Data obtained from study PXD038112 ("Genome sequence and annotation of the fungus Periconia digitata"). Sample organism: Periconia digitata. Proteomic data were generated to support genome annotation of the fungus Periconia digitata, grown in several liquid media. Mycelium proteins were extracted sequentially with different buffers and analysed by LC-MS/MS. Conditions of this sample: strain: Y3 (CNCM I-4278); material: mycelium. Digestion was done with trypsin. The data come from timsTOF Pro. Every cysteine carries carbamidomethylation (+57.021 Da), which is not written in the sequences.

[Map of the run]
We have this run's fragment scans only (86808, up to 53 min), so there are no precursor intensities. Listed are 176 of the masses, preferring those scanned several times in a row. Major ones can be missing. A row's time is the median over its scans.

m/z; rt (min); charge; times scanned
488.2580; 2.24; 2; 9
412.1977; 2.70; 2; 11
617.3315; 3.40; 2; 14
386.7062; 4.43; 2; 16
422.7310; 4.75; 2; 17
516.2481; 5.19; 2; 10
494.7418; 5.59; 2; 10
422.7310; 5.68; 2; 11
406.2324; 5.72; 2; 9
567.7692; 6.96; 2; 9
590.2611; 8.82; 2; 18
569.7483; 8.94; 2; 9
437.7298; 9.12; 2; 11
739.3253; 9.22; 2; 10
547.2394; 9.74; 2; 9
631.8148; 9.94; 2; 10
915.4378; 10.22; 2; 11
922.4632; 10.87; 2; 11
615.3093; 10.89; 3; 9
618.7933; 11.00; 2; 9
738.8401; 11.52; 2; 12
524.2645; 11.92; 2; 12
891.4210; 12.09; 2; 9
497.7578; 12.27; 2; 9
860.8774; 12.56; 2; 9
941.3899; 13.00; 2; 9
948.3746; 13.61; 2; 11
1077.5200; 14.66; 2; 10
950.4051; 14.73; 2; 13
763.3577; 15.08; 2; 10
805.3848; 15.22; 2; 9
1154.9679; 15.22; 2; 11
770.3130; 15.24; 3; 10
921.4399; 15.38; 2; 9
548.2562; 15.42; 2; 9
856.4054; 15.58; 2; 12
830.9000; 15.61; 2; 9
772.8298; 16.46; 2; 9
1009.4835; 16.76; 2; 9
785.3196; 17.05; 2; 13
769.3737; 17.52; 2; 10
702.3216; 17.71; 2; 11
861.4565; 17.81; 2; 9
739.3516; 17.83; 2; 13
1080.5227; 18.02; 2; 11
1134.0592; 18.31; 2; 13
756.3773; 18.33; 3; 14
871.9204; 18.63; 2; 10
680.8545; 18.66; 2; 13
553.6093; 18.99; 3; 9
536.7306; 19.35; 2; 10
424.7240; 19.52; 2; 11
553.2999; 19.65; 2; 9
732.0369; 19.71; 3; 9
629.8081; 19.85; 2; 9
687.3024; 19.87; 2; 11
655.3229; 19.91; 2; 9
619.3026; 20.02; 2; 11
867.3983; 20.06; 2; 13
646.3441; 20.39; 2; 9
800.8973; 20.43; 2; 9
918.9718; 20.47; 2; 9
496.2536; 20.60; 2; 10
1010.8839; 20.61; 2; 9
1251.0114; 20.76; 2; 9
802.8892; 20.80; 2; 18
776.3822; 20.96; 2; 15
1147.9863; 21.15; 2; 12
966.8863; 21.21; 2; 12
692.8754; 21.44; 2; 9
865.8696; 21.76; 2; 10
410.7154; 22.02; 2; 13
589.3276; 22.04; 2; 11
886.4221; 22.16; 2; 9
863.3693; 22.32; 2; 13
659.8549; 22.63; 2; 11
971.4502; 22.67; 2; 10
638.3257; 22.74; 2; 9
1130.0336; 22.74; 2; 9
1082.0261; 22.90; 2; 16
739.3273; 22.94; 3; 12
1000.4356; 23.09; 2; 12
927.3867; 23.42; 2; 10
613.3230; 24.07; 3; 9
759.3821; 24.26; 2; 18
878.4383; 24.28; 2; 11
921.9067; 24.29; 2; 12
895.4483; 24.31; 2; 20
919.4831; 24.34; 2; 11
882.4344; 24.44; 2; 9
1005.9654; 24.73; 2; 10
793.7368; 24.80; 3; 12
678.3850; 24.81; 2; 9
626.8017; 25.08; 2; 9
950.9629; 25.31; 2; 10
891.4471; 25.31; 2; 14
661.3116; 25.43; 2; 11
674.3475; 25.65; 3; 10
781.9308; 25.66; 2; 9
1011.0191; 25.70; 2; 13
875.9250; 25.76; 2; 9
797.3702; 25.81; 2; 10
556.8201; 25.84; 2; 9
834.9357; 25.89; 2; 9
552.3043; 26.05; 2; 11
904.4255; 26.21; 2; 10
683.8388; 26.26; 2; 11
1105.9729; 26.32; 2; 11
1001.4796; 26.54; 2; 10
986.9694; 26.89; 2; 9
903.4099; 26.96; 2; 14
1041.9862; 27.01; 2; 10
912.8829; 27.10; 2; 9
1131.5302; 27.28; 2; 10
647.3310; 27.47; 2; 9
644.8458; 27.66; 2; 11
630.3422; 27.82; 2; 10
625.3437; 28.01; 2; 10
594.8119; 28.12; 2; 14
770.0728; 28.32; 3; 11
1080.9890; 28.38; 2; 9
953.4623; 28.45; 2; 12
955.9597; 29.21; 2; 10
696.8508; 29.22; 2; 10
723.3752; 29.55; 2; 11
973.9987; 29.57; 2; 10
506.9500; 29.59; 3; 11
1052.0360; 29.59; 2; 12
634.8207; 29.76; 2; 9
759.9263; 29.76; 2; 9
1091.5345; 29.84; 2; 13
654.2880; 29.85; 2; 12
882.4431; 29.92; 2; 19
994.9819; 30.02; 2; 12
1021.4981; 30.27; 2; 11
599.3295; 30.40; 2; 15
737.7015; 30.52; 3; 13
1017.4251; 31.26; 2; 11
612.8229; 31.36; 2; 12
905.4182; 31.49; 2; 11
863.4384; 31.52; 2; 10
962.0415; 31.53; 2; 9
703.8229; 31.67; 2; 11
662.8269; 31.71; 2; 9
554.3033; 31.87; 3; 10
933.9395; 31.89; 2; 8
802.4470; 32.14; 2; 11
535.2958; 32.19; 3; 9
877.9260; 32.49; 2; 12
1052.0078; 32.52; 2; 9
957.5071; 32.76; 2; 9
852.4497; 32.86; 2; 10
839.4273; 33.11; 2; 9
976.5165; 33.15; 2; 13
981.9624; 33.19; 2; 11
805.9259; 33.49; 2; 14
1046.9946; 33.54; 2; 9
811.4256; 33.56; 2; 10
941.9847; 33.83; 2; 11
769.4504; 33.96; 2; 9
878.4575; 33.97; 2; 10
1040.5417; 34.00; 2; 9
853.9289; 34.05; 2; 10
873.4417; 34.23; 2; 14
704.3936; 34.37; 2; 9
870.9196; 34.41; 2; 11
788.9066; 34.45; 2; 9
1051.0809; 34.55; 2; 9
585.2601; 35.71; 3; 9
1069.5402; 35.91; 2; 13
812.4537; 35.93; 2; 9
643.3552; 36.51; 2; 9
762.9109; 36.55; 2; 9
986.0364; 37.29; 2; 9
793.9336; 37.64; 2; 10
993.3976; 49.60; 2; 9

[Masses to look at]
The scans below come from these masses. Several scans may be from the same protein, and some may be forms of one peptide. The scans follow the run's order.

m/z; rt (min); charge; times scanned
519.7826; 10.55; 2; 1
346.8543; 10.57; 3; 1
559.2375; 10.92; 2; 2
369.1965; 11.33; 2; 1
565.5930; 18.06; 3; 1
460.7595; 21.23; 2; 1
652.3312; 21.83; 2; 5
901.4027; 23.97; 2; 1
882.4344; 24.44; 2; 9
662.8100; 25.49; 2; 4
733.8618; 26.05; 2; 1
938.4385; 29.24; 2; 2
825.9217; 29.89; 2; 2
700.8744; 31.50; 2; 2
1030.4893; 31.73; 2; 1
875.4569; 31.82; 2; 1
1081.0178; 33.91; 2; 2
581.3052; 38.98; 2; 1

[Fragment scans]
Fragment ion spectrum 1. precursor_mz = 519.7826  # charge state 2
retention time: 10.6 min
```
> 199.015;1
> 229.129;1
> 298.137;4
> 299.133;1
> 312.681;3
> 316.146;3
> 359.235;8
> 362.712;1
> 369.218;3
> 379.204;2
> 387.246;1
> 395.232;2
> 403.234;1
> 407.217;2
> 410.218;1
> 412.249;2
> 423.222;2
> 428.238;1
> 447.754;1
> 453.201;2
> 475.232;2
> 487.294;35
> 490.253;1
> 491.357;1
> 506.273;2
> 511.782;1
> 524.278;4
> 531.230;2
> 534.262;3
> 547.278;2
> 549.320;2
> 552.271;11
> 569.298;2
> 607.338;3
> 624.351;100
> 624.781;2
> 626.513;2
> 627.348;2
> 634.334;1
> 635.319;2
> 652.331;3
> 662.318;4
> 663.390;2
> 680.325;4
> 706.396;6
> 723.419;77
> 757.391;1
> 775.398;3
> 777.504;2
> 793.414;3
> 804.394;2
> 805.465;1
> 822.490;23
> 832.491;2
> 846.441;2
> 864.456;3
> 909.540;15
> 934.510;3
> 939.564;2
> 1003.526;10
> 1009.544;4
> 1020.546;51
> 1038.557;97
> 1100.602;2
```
Best match: ESVVHQLAR
Probability: 0.99
Interpreted peaks: y_5 = 624.351; precursor = 1038.557; y_6 = 723.419; y_4 = 487.294; y_7 = 822.490; y_8 = 909.540; b_5 = 552.271; y_3 = 359.235; y_6-NH3 = 706.396; b_3-H2O = 298.137; a_5 = 524.278; b_6-H2O = 662.318; b_6 = 680.325; b_3 = 316.146; y_5++ = 312.681; b_7-H2O = 775.398; b_7 = 793.414; y_5-NH3 = 607.338; b_5-H2O = 534.262; a_6 = 652.331; b_8 = 864.456; b_8-H2O = 846.441; HQL internal = 379.204; y_2-NH3 = 229.129; y_7-NH3++ = 403.234; y_7-NH3 = 805.465

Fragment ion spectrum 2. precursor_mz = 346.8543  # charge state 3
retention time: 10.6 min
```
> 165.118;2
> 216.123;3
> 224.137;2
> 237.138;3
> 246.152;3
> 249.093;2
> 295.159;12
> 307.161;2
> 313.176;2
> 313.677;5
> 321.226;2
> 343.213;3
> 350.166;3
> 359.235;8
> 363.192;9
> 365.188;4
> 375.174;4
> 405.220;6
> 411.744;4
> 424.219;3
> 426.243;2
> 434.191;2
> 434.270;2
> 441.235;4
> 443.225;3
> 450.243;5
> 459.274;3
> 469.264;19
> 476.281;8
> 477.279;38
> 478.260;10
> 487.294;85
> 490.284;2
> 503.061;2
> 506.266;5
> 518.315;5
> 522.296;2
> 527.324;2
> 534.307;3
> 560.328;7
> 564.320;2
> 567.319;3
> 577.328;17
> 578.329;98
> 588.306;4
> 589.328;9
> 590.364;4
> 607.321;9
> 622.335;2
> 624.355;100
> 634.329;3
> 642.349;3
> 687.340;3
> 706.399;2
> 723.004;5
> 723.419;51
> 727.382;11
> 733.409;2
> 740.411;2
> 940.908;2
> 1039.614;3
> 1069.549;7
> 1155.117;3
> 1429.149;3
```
Same neutral mass as scan 1, at another charge and at about the same time. Recurring here: that scan's y_3, y_4, y_5 and y_6.
Best match: ESVVHQLAR
Probability: 0.90
Interpreted peaks: y_5 = 624.355; y_4 = 487.294; y_6 = 723.419; y_5-NH3 = 607.321; y_3 = 359.235; HQLA internal = 450.243; VHQ internal = 365.188; y_7++ = 411.744; b_8-NH3++ = 424.219; y_2 = 246.152; y_6-NH3 = 706.399

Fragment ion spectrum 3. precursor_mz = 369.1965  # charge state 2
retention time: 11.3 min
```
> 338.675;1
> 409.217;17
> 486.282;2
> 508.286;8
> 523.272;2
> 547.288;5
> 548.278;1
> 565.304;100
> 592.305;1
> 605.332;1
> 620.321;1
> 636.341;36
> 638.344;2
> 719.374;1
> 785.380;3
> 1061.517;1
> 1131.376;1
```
Best match: TAGVSFR
Probability: 0.99
Interpreted peaks: y_5 = 565.304; y_6 = 636.341; y_3 = 409.217; y_4 = 508.286; y_5-H2O = 547.288; y_5-NH3 = 548.278

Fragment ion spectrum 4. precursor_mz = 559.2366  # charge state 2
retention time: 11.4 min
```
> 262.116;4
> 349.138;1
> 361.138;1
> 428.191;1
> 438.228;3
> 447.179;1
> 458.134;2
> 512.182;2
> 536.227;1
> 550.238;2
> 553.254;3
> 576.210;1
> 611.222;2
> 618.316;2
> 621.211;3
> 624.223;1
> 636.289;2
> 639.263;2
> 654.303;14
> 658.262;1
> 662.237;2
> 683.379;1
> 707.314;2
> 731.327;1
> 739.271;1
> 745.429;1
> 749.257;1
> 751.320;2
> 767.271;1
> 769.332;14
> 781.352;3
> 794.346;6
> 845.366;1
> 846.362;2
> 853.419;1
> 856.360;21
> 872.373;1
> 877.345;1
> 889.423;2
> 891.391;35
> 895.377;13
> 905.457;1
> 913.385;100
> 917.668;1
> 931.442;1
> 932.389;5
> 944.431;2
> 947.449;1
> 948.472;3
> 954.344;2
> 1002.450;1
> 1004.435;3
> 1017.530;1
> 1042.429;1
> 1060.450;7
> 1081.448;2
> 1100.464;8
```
Best match: GFGSDTDYQK
Probability: 0.99
Interpreted peaks: y_8 = 913.385; y_7 = 856.360; y_6 = 769.332; y_5 = 654.303; y_8-H2O = 895.377; y_9 = 1060.450; b_3 = 262.116; y_4 = 553.254; y_3 = 438.228; b_7-H2O = 662.237; precursor-H2O++ = 550.238; y_5-H2O = 636.289; y_6-H2O = 751.320; b_9-NH3 = 954.344; y_4-NH3 = 536.227; y_9-H2O = 1042.429

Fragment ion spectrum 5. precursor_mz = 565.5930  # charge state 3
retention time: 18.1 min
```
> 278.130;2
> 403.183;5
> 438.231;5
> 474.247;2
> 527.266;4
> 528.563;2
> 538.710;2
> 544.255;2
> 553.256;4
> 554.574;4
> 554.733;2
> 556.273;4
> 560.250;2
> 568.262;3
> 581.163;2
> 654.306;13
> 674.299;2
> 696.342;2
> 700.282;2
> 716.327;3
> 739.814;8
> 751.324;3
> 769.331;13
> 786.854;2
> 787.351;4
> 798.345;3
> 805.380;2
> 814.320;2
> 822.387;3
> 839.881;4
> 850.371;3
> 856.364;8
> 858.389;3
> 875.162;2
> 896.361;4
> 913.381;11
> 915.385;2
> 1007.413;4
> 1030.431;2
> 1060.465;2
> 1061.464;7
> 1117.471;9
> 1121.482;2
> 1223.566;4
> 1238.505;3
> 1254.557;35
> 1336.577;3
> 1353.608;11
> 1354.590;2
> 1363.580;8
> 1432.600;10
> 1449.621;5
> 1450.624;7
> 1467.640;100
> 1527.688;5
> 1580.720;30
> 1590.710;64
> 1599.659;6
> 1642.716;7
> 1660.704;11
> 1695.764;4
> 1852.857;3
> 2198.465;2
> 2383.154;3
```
Relative to scan 4, this peptide measures about 577.30 Da heavier. Shared peaks include scan 4's y_3, y_4, y_5, y_6, y_7 and y_8.
Best match: NLNVHGFGSDTDYQK
Probability: 0.99
Interpreted peaks: y_13 = 1467.640; y_14 = 1580.720; y_5 = 654.306; y_6 = 769.331; y_8 = 913.381; y_12 = 1353.608; y_10 = 1117.471; y_7 = 856.364; y_13-NH3 = 1450.624; y_3 = 438.231; y_13-H2O = 1449.621; y_4 = 553.256; y_8-NH3 = 896.361; b_8-NH3 = 822.387; y_6-H2O = 751.324; y_12-NH3 = 1336.577

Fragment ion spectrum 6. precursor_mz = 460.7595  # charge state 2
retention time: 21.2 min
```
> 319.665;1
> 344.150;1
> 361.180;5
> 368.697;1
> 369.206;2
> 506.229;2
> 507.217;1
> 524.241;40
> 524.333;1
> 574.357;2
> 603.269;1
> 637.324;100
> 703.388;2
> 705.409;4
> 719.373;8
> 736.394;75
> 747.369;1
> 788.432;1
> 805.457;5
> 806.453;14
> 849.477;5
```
Best match: ALVLYEGR
Probability: 0.99
Interpreted peaks: y_5 = 637.324; y_6 = 736.394; y_4 = 524.241; y_6-NH3 = 719.373; y_7 = 849.477; y_3 = 361.180; y_4-H2O = 506.229; y_3-NH3 = 344.150; y_4-NH3 = 507.217; y_6++ = 368.697

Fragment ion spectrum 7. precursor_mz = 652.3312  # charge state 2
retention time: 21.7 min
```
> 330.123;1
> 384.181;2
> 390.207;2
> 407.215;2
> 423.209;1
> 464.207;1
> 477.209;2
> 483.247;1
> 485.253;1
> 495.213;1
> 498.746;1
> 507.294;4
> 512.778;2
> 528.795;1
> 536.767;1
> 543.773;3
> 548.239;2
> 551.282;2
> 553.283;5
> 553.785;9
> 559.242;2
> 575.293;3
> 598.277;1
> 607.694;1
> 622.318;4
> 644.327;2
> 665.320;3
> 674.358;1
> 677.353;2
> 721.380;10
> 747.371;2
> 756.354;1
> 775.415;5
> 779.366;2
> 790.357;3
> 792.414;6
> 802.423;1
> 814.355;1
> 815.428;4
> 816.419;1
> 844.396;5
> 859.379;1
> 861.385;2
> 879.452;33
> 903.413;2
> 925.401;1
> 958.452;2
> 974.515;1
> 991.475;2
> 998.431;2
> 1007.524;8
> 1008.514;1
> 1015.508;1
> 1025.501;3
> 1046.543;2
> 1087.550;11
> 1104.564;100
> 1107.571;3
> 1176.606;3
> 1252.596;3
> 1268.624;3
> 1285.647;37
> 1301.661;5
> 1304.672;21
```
Best match: QAPQSAVDVFNK
Probability: 0.99
Interpreted peaks: y_10 = 1104.564; y_8 = 879.452; y_10-NH3 = 1087.550; y_6 = 721.380; y_9 = 1007.524; y_7 = 792.414; y_5 = 622.318; y_4 = 507.294; y_10-H2O++ = 543.773; b_10-H2O = 1025.501; b_7-NH3 = 665.320; b_8-H2O = 779.366; PQSAVD internal = 598.277; b_5-NH3 = 495.213

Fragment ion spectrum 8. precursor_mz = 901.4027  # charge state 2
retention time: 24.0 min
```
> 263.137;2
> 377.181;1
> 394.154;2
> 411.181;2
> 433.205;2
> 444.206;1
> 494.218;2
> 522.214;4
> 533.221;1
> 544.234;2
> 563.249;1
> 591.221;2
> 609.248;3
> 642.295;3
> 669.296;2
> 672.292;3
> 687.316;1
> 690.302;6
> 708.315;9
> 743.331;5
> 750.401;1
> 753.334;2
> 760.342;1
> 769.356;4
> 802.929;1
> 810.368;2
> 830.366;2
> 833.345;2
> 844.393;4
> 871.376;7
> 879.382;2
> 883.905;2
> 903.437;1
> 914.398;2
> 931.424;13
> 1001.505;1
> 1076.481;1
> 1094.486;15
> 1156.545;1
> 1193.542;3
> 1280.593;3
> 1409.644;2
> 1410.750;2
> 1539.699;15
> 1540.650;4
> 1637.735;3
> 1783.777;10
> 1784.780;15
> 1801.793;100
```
Best match: YTEQSVYSTTHQNPF
Probability: 0.99
Interpreted peaks: precursor = 1801.793; y_9 = 1094.486; y_8 = 931.424; b_6 = 708.315; b_7 = 871.376; b_6-H2O = 690.302; y_6 = 743.331; b_4 = 522.214; y_7 = 844.393; y_13++ = 769.356; b_5 = 609.248; y_10 = 1193.542; y_5 = 642.295; y_11 = 1280.593; a_4 = 494.218; y_8-NH3 = 914.398; y_2 = 263.137; b_3 = 394.154; y_3 = 377.181; EQSV internal = 444.206; y_13-H2O++ = 760.342; y_9-H2O = 1076.481

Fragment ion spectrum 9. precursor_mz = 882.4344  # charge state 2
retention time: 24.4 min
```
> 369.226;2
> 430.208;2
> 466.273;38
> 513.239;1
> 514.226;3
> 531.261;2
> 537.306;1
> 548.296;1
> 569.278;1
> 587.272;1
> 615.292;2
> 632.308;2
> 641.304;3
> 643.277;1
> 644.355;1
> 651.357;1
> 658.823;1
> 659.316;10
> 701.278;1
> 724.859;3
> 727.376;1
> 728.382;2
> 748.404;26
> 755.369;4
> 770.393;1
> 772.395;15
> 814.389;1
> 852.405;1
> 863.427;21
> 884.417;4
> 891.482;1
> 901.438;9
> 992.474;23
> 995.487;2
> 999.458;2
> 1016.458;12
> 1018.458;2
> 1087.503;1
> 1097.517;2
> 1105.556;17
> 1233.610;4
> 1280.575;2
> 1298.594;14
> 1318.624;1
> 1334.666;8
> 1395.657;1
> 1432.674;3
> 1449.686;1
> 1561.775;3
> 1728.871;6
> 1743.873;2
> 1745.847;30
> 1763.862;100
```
Best match: AMLNTQLEDPNAPPPR
Probability: 0.99
Interpreted peaks: precursor = 1763.862; y_4 = 466.273; y_7 = 748.404; y_9 = 992.474; y_8 = 863.427; y_10 = 1105.556; b_7 = 772.395; b_12 = 1298.594; b_9 = 1016.458; b_6 = 659.316; b_8 = 901.438; y_12 = 1334.666; y_11 = 1233.610; b_7-NH3 = 755.369; b_8-NH3 = 884.417; b_6-H2O = 641.304; y_14 = 1561.775; b_5-NH3 = 514.226; y_13++ = 724.859; y_3 = 369.226; b_12-H2O = 1280.575; b_5 = 531.261; b_4 = 430.208; b_9-NH3 = 999.458; y_5 = 537.306; y_6 = 651.357; y_12-H2O++ = 658.823; b_13 = 1395.657; b_5-H2O = 513.239

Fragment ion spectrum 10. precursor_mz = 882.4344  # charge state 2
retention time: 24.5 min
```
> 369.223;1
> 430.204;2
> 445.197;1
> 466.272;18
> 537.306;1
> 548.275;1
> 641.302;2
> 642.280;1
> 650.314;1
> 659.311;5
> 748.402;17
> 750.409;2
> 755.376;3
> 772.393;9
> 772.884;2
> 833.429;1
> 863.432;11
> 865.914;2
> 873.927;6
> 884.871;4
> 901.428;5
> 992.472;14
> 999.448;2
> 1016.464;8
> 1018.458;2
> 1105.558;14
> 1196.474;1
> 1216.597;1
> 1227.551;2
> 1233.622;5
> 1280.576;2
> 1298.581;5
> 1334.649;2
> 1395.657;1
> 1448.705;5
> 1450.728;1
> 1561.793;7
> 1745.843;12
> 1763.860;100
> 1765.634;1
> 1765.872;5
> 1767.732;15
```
Same precursor as scan 9 and at about the same time. The peaks in common include that scan's y_5, y_7, y_8, y_9, y_10, y_11, y_12 and y_14.
Best match: AMLNTQLEDPNAPPPR
Probability: 0.99
Interpreted peaks: precursor = 1763.860; y_4 = 466.272; y_7 = 748.402; y_10 = 1105.558; y_9 = 992.472; y_8 = 863.432; b_7 = 772.393; b_9 = 1016.464; y_14 = 1561.793; precursor-NH3++ = 873.927; b_6 = 659.311; y_13 = 1448.705; b_12 = 1298.581; y_11 = 1233.622; b_8 = 901.428; b_7-NH3 = 755.376; b_6-H2O = 641.302; y_14-NH3++ = 772.884; b_4 = 430.204; b_12-H2O = 1280.576; b_11 = 1227.551; y_12 = 1334.649; b_9-NH3 = 999.448; y_3 = 369.223; b_6-NH3 = 642.280; y_5 = 537.306; b_13 = 1395.657; y_11-NH3 = 1216.597

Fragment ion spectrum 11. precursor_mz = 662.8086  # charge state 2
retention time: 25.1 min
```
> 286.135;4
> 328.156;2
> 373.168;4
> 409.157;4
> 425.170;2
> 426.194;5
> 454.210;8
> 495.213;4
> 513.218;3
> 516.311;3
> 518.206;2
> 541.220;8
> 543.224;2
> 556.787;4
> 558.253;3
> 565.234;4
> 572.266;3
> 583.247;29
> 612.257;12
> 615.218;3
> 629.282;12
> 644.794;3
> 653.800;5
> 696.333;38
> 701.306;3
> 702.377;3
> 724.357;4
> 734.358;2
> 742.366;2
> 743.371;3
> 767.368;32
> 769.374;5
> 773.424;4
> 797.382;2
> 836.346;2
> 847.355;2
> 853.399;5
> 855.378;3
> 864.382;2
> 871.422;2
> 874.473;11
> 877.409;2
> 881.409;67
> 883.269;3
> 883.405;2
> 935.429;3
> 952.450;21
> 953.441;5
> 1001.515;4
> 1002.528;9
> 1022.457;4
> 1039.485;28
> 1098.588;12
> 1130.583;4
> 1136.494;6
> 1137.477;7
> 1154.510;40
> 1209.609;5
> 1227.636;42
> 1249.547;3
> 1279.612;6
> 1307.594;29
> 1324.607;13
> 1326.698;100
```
Best match: GLDSANAIEFCK
Probability: 0.99
Interpreted peaks: y_7 = 881.409; y_10 = 1154.510; y_5 = 696.333; y_6 = 767.368; y_4 = 583.247; y_9 = 1039.485; y_8 = 952.450; precursor = 1324.607; b_7 = 629.282; b_7-NH3 = 612.257; y_3 = 454.210; b_6-NH3 = 541.220; y_10-NH3 = 1137.477; y_10-H2O = 1136.494; precursor-H2O++ = 653.800; b_5-H2O = 426.194; b_9-H2O = 853.399; y_4-H2O = 565.234; y_9-NH3 = 1022.457; b_4 = 373.168; b_8-H2O = 724.357; b_3 = 286.135; y_8-NH3 = 935.429; b_6 = 558.253; b_9 = 871.422; b_8 = 742.366; y_7-NH3 = 864.382

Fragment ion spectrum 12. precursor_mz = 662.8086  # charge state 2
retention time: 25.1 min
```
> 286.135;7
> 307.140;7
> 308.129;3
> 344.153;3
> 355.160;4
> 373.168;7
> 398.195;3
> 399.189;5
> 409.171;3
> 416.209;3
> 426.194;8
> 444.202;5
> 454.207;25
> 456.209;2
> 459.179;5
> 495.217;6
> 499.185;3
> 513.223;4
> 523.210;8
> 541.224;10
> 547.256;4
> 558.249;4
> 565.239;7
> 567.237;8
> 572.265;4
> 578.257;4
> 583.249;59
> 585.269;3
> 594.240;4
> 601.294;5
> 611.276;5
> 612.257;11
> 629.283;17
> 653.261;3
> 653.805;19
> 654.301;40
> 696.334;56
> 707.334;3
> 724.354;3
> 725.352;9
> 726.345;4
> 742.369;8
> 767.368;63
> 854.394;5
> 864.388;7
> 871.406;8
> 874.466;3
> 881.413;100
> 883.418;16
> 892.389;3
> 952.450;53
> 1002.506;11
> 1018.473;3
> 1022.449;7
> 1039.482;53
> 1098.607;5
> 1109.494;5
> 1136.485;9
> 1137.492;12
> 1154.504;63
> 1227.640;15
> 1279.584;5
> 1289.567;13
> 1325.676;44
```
Same precursor as scan 11 and at about the same time. Recurring here: that scan's y_3, y_4, y_5, y_6, y_7, y_8, y_9 and y_10.
Best match: GLDSANAIEFCK
Probability: 0.99
Interpreted peaks: y_7 = 881.413; y_6 = 767.368; y_10 = 1154.504; y_4 = 583.249; y_5 = 696.334; y_8 = 952.450; y_9 = 1039.482; precursor-NH3++ = 654.301; y_3 = 454.207; precursor-H2O++ = 653.805; b_7 = 629.283; y_10-H2O M+1 = 1137.492; b_7-NH3 = 612.257; b_6-NH3 = 541.224; y_10-H2O = 1136.485; b_8 = 742.369; b_9 = 871.406; b_5-H2O = 426.194; y_9-NH3 = 1022.449; y_7-NH3 = 864.388; b_3 = 286.135; y_2 = 307.140; b_4 = 373.168; y_4-H2O = 565.239; b_7-H2O = 611.276; b_5 = 444.202; b_4-H2O = 355.160; b_6 = 558.249; b_8-H2O = 724.354; b_10 = 1018.473; a_5 = 416.209; SANA internal = 344.153

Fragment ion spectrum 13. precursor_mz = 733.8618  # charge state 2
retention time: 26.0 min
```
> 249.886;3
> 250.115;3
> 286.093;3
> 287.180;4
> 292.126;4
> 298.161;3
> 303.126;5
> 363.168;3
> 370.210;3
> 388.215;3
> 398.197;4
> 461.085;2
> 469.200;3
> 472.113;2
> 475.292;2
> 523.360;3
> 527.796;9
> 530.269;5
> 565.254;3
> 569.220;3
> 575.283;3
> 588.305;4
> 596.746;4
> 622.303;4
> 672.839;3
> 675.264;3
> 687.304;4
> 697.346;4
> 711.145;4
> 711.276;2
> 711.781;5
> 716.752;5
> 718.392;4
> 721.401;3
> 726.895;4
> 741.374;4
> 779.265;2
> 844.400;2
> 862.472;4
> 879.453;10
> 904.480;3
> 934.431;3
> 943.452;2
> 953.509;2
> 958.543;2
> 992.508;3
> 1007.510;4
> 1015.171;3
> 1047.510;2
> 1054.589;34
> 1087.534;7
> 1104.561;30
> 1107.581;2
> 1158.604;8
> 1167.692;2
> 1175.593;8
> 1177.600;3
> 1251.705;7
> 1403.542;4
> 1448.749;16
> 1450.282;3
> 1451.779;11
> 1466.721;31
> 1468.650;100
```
Compared with scan 7, the neutral mass is about 163.06 Da heavier. Recurring here: that scan's y_8, y_9 and y_10.
Best match: YQAPQSAVDVFNK
Probability: 0.75
Interpreted peaks: precursor = 1466.721; y_10 = 1104.561; y_8 = 879.453; y_11 = 1175.593; y_10-NH3 = 1087.534; y_9 = 1007.510; y_11++ = 588.305; b_2 = 292.126; y_6 = 721.401; b_3 = 363.168

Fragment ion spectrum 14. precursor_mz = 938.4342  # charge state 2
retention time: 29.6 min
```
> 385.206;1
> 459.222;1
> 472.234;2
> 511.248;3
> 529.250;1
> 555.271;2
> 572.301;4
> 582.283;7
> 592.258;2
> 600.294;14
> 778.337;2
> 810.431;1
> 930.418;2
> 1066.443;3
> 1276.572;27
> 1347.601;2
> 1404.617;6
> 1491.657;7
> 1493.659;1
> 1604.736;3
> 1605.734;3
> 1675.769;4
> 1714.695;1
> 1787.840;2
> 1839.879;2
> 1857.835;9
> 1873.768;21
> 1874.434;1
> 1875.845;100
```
Best match: EAALSGAPLQCWDNSTR
Probability: 0.99
Interpreted peaks: precursor = 1875.845; y_10 = 1276.572; b_7 = 600.294; y_13 = 1491.657; b_7-H2O = 582.283; y_12 = 1404.617; y_15 = 1675.769; a_7 = 572.301; y_8 = 1066.443; b_6-H2O = 511.248; y_14 M+1 = 1605.734; y_14 = 1604.736; b_5 = 472.234; y_11 = 1347.601; y_6 = 778.337; y_5 = 592.258; b_4 = 385.206; b_9 = 810.431; b_6 = 529.250; y_4-H2O = 459.222

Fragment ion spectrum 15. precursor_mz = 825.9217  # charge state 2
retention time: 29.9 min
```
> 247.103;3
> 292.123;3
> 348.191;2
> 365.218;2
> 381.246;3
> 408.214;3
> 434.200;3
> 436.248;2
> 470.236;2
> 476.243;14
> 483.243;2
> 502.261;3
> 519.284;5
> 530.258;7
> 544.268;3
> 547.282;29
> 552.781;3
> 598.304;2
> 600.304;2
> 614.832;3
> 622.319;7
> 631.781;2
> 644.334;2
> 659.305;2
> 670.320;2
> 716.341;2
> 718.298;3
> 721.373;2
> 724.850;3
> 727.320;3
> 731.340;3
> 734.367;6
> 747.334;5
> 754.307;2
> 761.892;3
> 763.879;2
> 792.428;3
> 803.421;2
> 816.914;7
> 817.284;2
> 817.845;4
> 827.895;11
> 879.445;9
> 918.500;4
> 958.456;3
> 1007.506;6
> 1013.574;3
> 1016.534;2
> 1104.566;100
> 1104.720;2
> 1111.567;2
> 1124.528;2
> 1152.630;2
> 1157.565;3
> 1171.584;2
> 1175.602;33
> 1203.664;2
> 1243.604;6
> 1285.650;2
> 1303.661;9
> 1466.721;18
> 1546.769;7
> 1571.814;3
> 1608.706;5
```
Compared with scan 7, this peptide measures about 347.18 Da heavier. Shared peaks include scan 7's y_5, y_7, y_8, y_9 and y_10.
Best match: AIYQAPQSAVDVFNK
Probability: 0.99
Interpreted peaks: y_10 = 1104.566; y_11 = 1175.602; b_5 = 547.282; y_13 = 1466.721; b_4 = 476.243; y_12 = 1303.661; y_8 = 879.445; precursor-H2O++ = 816.914; y_5 = 622.319; b_5-NH3 = 530.258; y_9 = 1007.506; y_13-H2O++ = 724.850; y_7 = 792.428; y_10++ = 552.781; y_10-NH3++ = 544.268; b_6 = 644.334; b_3 = 348.191; y_12-H2O = 1285.650

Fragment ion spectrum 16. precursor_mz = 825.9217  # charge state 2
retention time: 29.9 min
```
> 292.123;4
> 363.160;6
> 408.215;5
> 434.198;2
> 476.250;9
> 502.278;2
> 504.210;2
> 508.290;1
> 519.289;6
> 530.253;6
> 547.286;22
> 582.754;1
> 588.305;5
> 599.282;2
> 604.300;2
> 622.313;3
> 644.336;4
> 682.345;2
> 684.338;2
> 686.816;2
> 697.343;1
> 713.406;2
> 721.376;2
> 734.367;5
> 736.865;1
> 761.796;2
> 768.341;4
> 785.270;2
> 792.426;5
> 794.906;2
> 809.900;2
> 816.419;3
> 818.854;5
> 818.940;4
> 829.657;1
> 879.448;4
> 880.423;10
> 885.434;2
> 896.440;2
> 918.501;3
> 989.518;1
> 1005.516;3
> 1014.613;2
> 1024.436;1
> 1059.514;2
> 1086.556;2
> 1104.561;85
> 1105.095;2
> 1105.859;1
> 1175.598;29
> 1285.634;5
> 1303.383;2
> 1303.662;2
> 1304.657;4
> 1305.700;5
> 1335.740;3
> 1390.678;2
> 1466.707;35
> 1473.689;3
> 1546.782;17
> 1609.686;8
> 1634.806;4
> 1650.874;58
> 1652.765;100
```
The same precursor as scan 15 and at about the same time. Shared peaks include scan 15's b_6, y_5, y_7, y_8, y_10, y_11, y_12 and y_13.
Best match: AIYQAPQSAVDVFNK
Probability: 0.99
Interpreted peaks: y_10 = 1104.561; y_13 = 1466.707; y_11 = 1175.598; b_5 = 547.286; b_4 = 476.250; a_5 = 519.289; b_5-NH3 = 530.253; y_3 = 408.215; y_11++ = 588.305; y_7 = 792.426; y_12-H2O = 1285.634; b_6 = 644.336; y_8 = 879.448; y_5 = 622.313; y_12 = 1303.662; y_5-H2O = 604.300; y_10-H2O = 1086.556; y_6 = 721.376; b_13 = 1390.678; y_9-H2O = 989.518

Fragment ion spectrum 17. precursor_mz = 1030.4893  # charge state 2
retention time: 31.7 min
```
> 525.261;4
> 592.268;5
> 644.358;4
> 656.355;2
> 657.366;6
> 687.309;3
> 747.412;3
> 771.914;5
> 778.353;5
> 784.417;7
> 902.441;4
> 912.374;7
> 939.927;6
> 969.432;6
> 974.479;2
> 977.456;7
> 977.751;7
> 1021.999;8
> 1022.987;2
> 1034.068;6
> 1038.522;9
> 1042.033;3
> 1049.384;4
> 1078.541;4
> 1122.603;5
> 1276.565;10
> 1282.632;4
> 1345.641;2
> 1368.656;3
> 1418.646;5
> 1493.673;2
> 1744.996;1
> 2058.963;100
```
Against scan 14, this peptide measures about 184.11 Da heavier. Shared peaks include that scan's y_5, y_6 and y_10. Moved by the same mass: that scan's b_5 to 656.355 (b_7 here), b_7 to 784.417 (b_9 here).
Best match: IAEAALSGAPLQCWDNSTR
Probability: 0.90
Interpreted peaks: y_10 = 1276.565; precursor-NH3++ = 1021.999; b_9 = 784.417; b_12 = 1122.603; y_5 = 592.268; y_6 = 778.353; b_13 = 1282.632; y_8-NH3 = 1049.384; b_7 = 656.355

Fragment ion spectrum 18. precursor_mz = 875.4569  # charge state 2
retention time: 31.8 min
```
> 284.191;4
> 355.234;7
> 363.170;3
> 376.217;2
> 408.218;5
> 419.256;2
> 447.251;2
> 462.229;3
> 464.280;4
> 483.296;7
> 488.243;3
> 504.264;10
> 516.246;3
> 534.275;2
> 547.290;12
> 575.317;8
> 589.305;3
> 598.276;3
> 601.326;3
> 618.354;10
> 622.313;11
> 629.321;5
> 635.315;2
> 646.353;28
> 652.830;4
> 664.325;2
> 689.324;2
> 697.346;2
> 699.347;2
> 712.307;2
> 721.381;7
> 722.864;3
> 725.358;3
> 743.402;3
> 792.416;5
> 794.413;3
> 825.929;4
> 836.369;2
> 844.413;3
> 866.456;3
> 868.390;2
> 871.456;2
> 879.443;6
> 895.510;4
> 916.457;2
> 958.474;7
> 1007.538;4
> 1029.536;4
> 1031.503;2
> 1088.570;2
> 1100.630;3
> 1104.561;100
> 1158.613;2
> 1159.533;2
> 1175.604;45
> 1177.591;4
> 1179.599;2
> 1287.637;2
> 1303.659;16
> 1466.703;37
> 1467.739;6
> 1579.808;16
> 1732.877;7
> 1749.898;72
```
Compared with scan 15, this peptide measures about 99.07 Da heavier. Recurring here: scan 15's y_5, y_7, y_8, y_10, y_11, y_12 and y_13. Shifted by that mass: that scan's b_3 to 447.251 (b_4 here), b_4 to 575.317 (b_5 here), b_5 to 646.353 (b_6 here), b_6 to 743.402 (b_7 here).
Best match: VAIYQAPQSAVDVFNK
Probability: 0.99
Interpreted peaks: y_10 = 1104.561; precursor = 1749.898; y_11 = 1175.604; y_13 = 1466.703; b_6 = 646.353; y_14 = 1579.808; y_12 = 1303.659; y_5 = 622.313; a_6 = 618.354; y_9++ = 504.264; b_5 = 575.317; y_6 = 721.381; b_9 = 958.474; y_8 = 879.443; b_6-NH3 = 629.321; y_7 = 792.416; y_3 = 408.218; b_10 = 1029.536; b_3 = 284.191; y_15++ = 825.929; b_7 = 743.402; y_13-NH3++ = 725.358; precursor-H2O++ = 866.456; PQSAVD internal = 598.276; b_8 = 871.456; b_4 = 447.251

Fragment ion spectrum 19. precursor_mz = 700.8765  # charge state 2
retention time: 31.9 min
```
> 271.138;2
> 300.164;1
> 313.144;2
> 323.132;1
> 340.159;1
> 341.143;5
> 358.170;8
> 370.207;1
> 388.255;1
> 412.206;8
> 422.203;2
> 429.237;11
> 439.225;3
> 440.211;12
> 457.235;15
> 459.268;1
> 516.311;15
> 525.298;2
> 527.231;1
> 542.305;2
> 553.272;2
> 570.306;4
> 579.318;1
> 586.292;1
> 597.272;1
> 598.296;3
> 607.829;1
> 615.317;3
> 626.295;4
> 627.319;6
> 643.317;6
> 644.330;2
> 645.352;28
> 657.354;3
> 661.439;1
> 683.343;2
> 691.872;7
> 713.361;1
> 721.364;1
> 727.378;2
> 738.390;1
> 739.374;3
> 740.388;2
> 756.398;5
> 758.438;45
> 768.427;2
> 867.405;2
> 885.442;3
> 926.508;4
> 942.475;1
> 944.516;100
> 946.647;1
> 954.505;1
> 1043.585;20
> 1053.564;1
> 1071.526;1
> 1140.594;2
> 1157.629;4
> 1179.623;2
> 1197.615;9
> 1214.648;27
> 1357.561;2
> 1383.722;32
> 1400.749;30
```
Best match: SVGNVWLEGAGLAK
Probability: 0.99
Interpreted peaks: y_9 = 944.516; y_8 = 758.438; precursor = 1400.749; y_7 = 645.352; y_12 = 1214.648; y_10 = 1043.585; b_5 = 457.235; y_6 = 516.311; b_5-NH3 = 440.211; y_12-NH3 = 1197.615; b_4 = 358.170; precursor-H2O++ = 691.872; b_6 = 643.317; b_7 = 756.398; b_4-NH3 = 341.143; y_11 = 1157.629; b_6-NH3 = 626.295; y_9-H2O = 926.508; y_11-H2O++ = 570.306; b_7-NH3 = 739.374; b_5-H2O = 439.225; b_8 = 885.442; y_13++ = 657.354; y_11-NH3 = 1140.594; VGN internal = 271.138; b_7-H2O = 738.390; y_4 = 388.255; b_4-H2O = 340.159; y_12++ = 607.829; VGNV internal = 370.207; y_11++ = 579.318; b_9 = 942.475

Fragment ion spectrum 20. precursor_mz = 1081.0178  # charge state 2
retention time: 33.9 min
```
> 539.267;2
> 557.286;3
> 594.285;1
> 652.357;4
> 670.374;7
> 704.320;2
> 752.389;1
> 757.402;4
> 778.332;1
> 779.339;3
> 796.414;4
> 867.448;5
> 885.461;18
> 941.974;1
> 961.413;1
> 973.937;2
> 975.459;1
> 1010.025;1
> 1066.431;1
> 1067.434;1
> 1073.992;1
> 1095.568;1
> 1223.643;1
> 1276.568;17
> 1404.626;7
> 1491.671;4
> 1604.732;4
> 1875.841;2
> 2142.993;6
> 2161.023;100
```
Relative to scan 17, the neutral mass is about 101.06 Da heavier. Shared peaks include that scan's y_10. Moved by the same mass: that scan's b_7 to 757.402 (b_8 here), b_9 to 885.461 (b_10 here), b_12 to 1223.643 (b_13 here).
Best match: TIAEAALSGAPLQCWDNSTR
Probability: 0.90
Interpreted peaks: precursor = 2161.023; b_10 = 885.461; y_10 = 1276.568; y_12 = 1404.626; b_7 = 670.374; b_10-H2O = 867.448; b_8 = 757.402; y_14 = 1604.732; y_13 = 1491.671; b_9-H2O = 796.414; b_7-H2O = 652.357; b_6 = 557.286; y_17 = 1875.841; y_18++ = 973.937; b_13 = 1223.643; y_6 = 778.332; y_8 M+1 = 1067.434; y_8 = 1066.431

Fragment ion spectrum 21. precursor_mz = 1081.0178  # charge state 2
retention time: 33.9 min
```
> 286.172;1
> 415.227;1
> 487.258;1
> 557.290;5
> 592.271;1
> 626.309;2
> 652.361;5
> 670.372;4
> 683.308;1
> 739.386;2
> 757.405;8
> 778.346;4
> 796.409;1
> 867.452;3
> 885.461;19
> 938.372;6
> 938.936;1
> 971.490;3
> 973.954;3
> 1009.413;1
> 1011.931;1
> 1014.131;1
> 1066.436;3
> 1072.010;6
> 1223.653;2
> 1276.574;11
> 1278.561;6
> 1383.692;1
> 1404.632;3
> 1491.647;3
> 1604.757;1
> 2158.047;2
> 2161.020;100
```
The same precursor as scan 20 and at about the same time. Shared peaks include scan 20's b_13, y_6, y_8, y_10, y_12, y_13, y_14 and y_18++.
Best match: TIAEAALSGAPLQCWDNSTR
Probability: 0.99
Interpreted peaks: precursor = 2161.020; b_10 = 885.461; y_10 = 1276.574; b_8 = 757.405; y_7 = 938.372; precursor-H2O++ = 1072.010; b_6 = 557.290; b_7-H2O = 652.361; y_6 = 778.346; b_7 = 670.372; y_8 = 1066.436; y_18++ = 973.954; y_12 = 1404.632; y_13 = 1491.647; b_10-H2O = 867.452; b_13 = 1223.653; b_8-H2O = 739.386; y_5 = 592.271; y_14 = 1604.757; b_3 = 286.172; b_9-H2O = 796.409; b_4 = 415.227; b_14 = 1383.692

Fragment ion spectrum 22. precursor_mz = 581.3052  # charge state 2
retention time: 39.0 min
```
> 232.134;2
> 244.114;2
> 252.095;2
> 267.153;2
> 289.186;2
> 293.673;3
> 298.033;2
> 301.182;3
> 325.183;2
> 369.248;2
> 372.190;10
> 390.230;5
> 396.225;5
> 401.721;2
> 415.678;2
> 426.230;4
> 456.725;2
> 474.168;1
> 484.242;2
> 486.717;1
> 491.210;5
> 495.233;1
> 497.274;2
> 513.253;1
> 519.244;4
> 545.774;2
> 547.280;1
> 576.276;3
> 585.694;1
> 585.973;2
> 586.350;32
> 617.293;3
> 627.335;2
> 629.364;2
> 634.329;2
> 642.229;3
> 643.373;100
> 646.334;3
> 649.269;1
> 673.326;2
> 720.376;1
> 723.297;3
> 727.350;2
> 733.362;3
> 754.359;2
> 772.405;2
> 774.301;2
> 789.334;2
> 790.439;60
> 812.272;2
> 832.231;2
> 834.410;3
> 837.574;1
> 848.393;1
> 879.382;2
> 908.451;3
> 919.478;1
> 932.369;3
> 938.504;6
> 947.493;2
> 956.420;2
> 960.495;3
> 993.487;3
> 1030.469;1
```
Best match: (pyro)-QIFFGPVTAAK
Probability: 0.90
Interpreted peaks: y_7 = 643.373; y_8 = 790.439; y_6 = 586.350; b_3 = 372.190; y_4 = 390.230; b_5 = 576.276; b_6 = 673.326; b_7 = 772.405; y_3 = 289.186; y_9-H2O = 919.478

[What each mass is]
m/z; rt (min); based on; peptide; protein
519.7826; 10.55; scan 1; ESVVHQLAR; ABC transporter domain-containing protein (A0A9W4U8C4)
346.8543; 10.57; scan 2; ESVVHQLAR; ABC transporter domain-containing protein (A0A9W4U8C4)
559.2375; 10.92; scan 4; GFGSDTDYQK; ABC transporter domain-containing protein (A0A9W4U8C4)
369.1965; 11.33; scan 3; TAGVSFR; ABC transporter domain-containing protein (A0A9W4U8C4)
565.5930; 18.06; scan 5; NLNVHGFGSDTDYQK; ABC transporter domain-containing protein (A0A9W4U8C4)
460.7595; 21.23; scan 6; ALVLYEGR; ABC transporter domain-containing protein (A0A9W4U8C4)
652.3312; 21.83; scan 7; QAPQSAVDVFNK; ABC transporter domain-containing protein (A0A9W4U8C4)
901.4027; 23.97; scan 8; YTEQSVYSTTHQNPF; ABC transporter domain-containing protein (A0A9W4U8C4)
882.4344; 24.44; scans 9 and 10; AMLNTQLEDPNAPPPR; ABC transporter domain-containing protein (A0A9W4U8C4)
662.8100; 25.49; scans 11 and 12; GLDSANAIEFCK; ABC transporter domain-containing protein (A0A9W4U8C4)
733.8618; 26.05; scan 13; YQAPQSAVDVFNK (uncertain); ABC transporter domain-containing protein (A0A9W4U8C4), if the peptide is right
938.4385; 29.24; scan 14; EAALSGAPLQCWDNSTR; ABC transporter domain-containing protein (A0A9W4U8C4)
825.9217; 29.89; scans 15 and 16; AIYQAPQSAVDVFNK; ABC transporter domain-containing protein (A0A9W4U8C4)
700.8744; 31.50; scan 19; SVGNVWLEGAGLAK; ABC transporter domain-containing protein (A0A9W4U8C4)
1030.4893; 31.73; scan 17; IAEAALSGAPLQCWDNSTR; ABC transporter domain-containing protein (A0A9W4U8C4)
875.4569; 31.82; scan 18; VAIYQAPQSAVDVFNK; ABC transporter domain-containing protein (A0A9W4U8C4)
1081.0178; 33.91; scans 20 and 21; TIAEAALSGAPLQCWDNSTR; ABC transporter domain-containing protein (A0A9W4U8C4)
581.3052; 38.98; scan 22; (pyro)-QIFFGPVTAAK; ABC transporter domain-containing protein (A0A9W4U8C4)

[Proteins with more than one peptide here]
- Scans 1, 2, 3, 4, 5, 6, 7, 8, 9, 10, 11, 12, 14, 15, 16, 17, 18, 19, 20, 21 and 22: 16 peptides of ABC transporter domain-containing protein (PDIGIT_LOCUS3732, A0A9W4U8C4). These scans cover residues 86-94, 96-110, 133-184, 339-370 and 385-419 of its 1561 residues. Scan 13 may belong here too.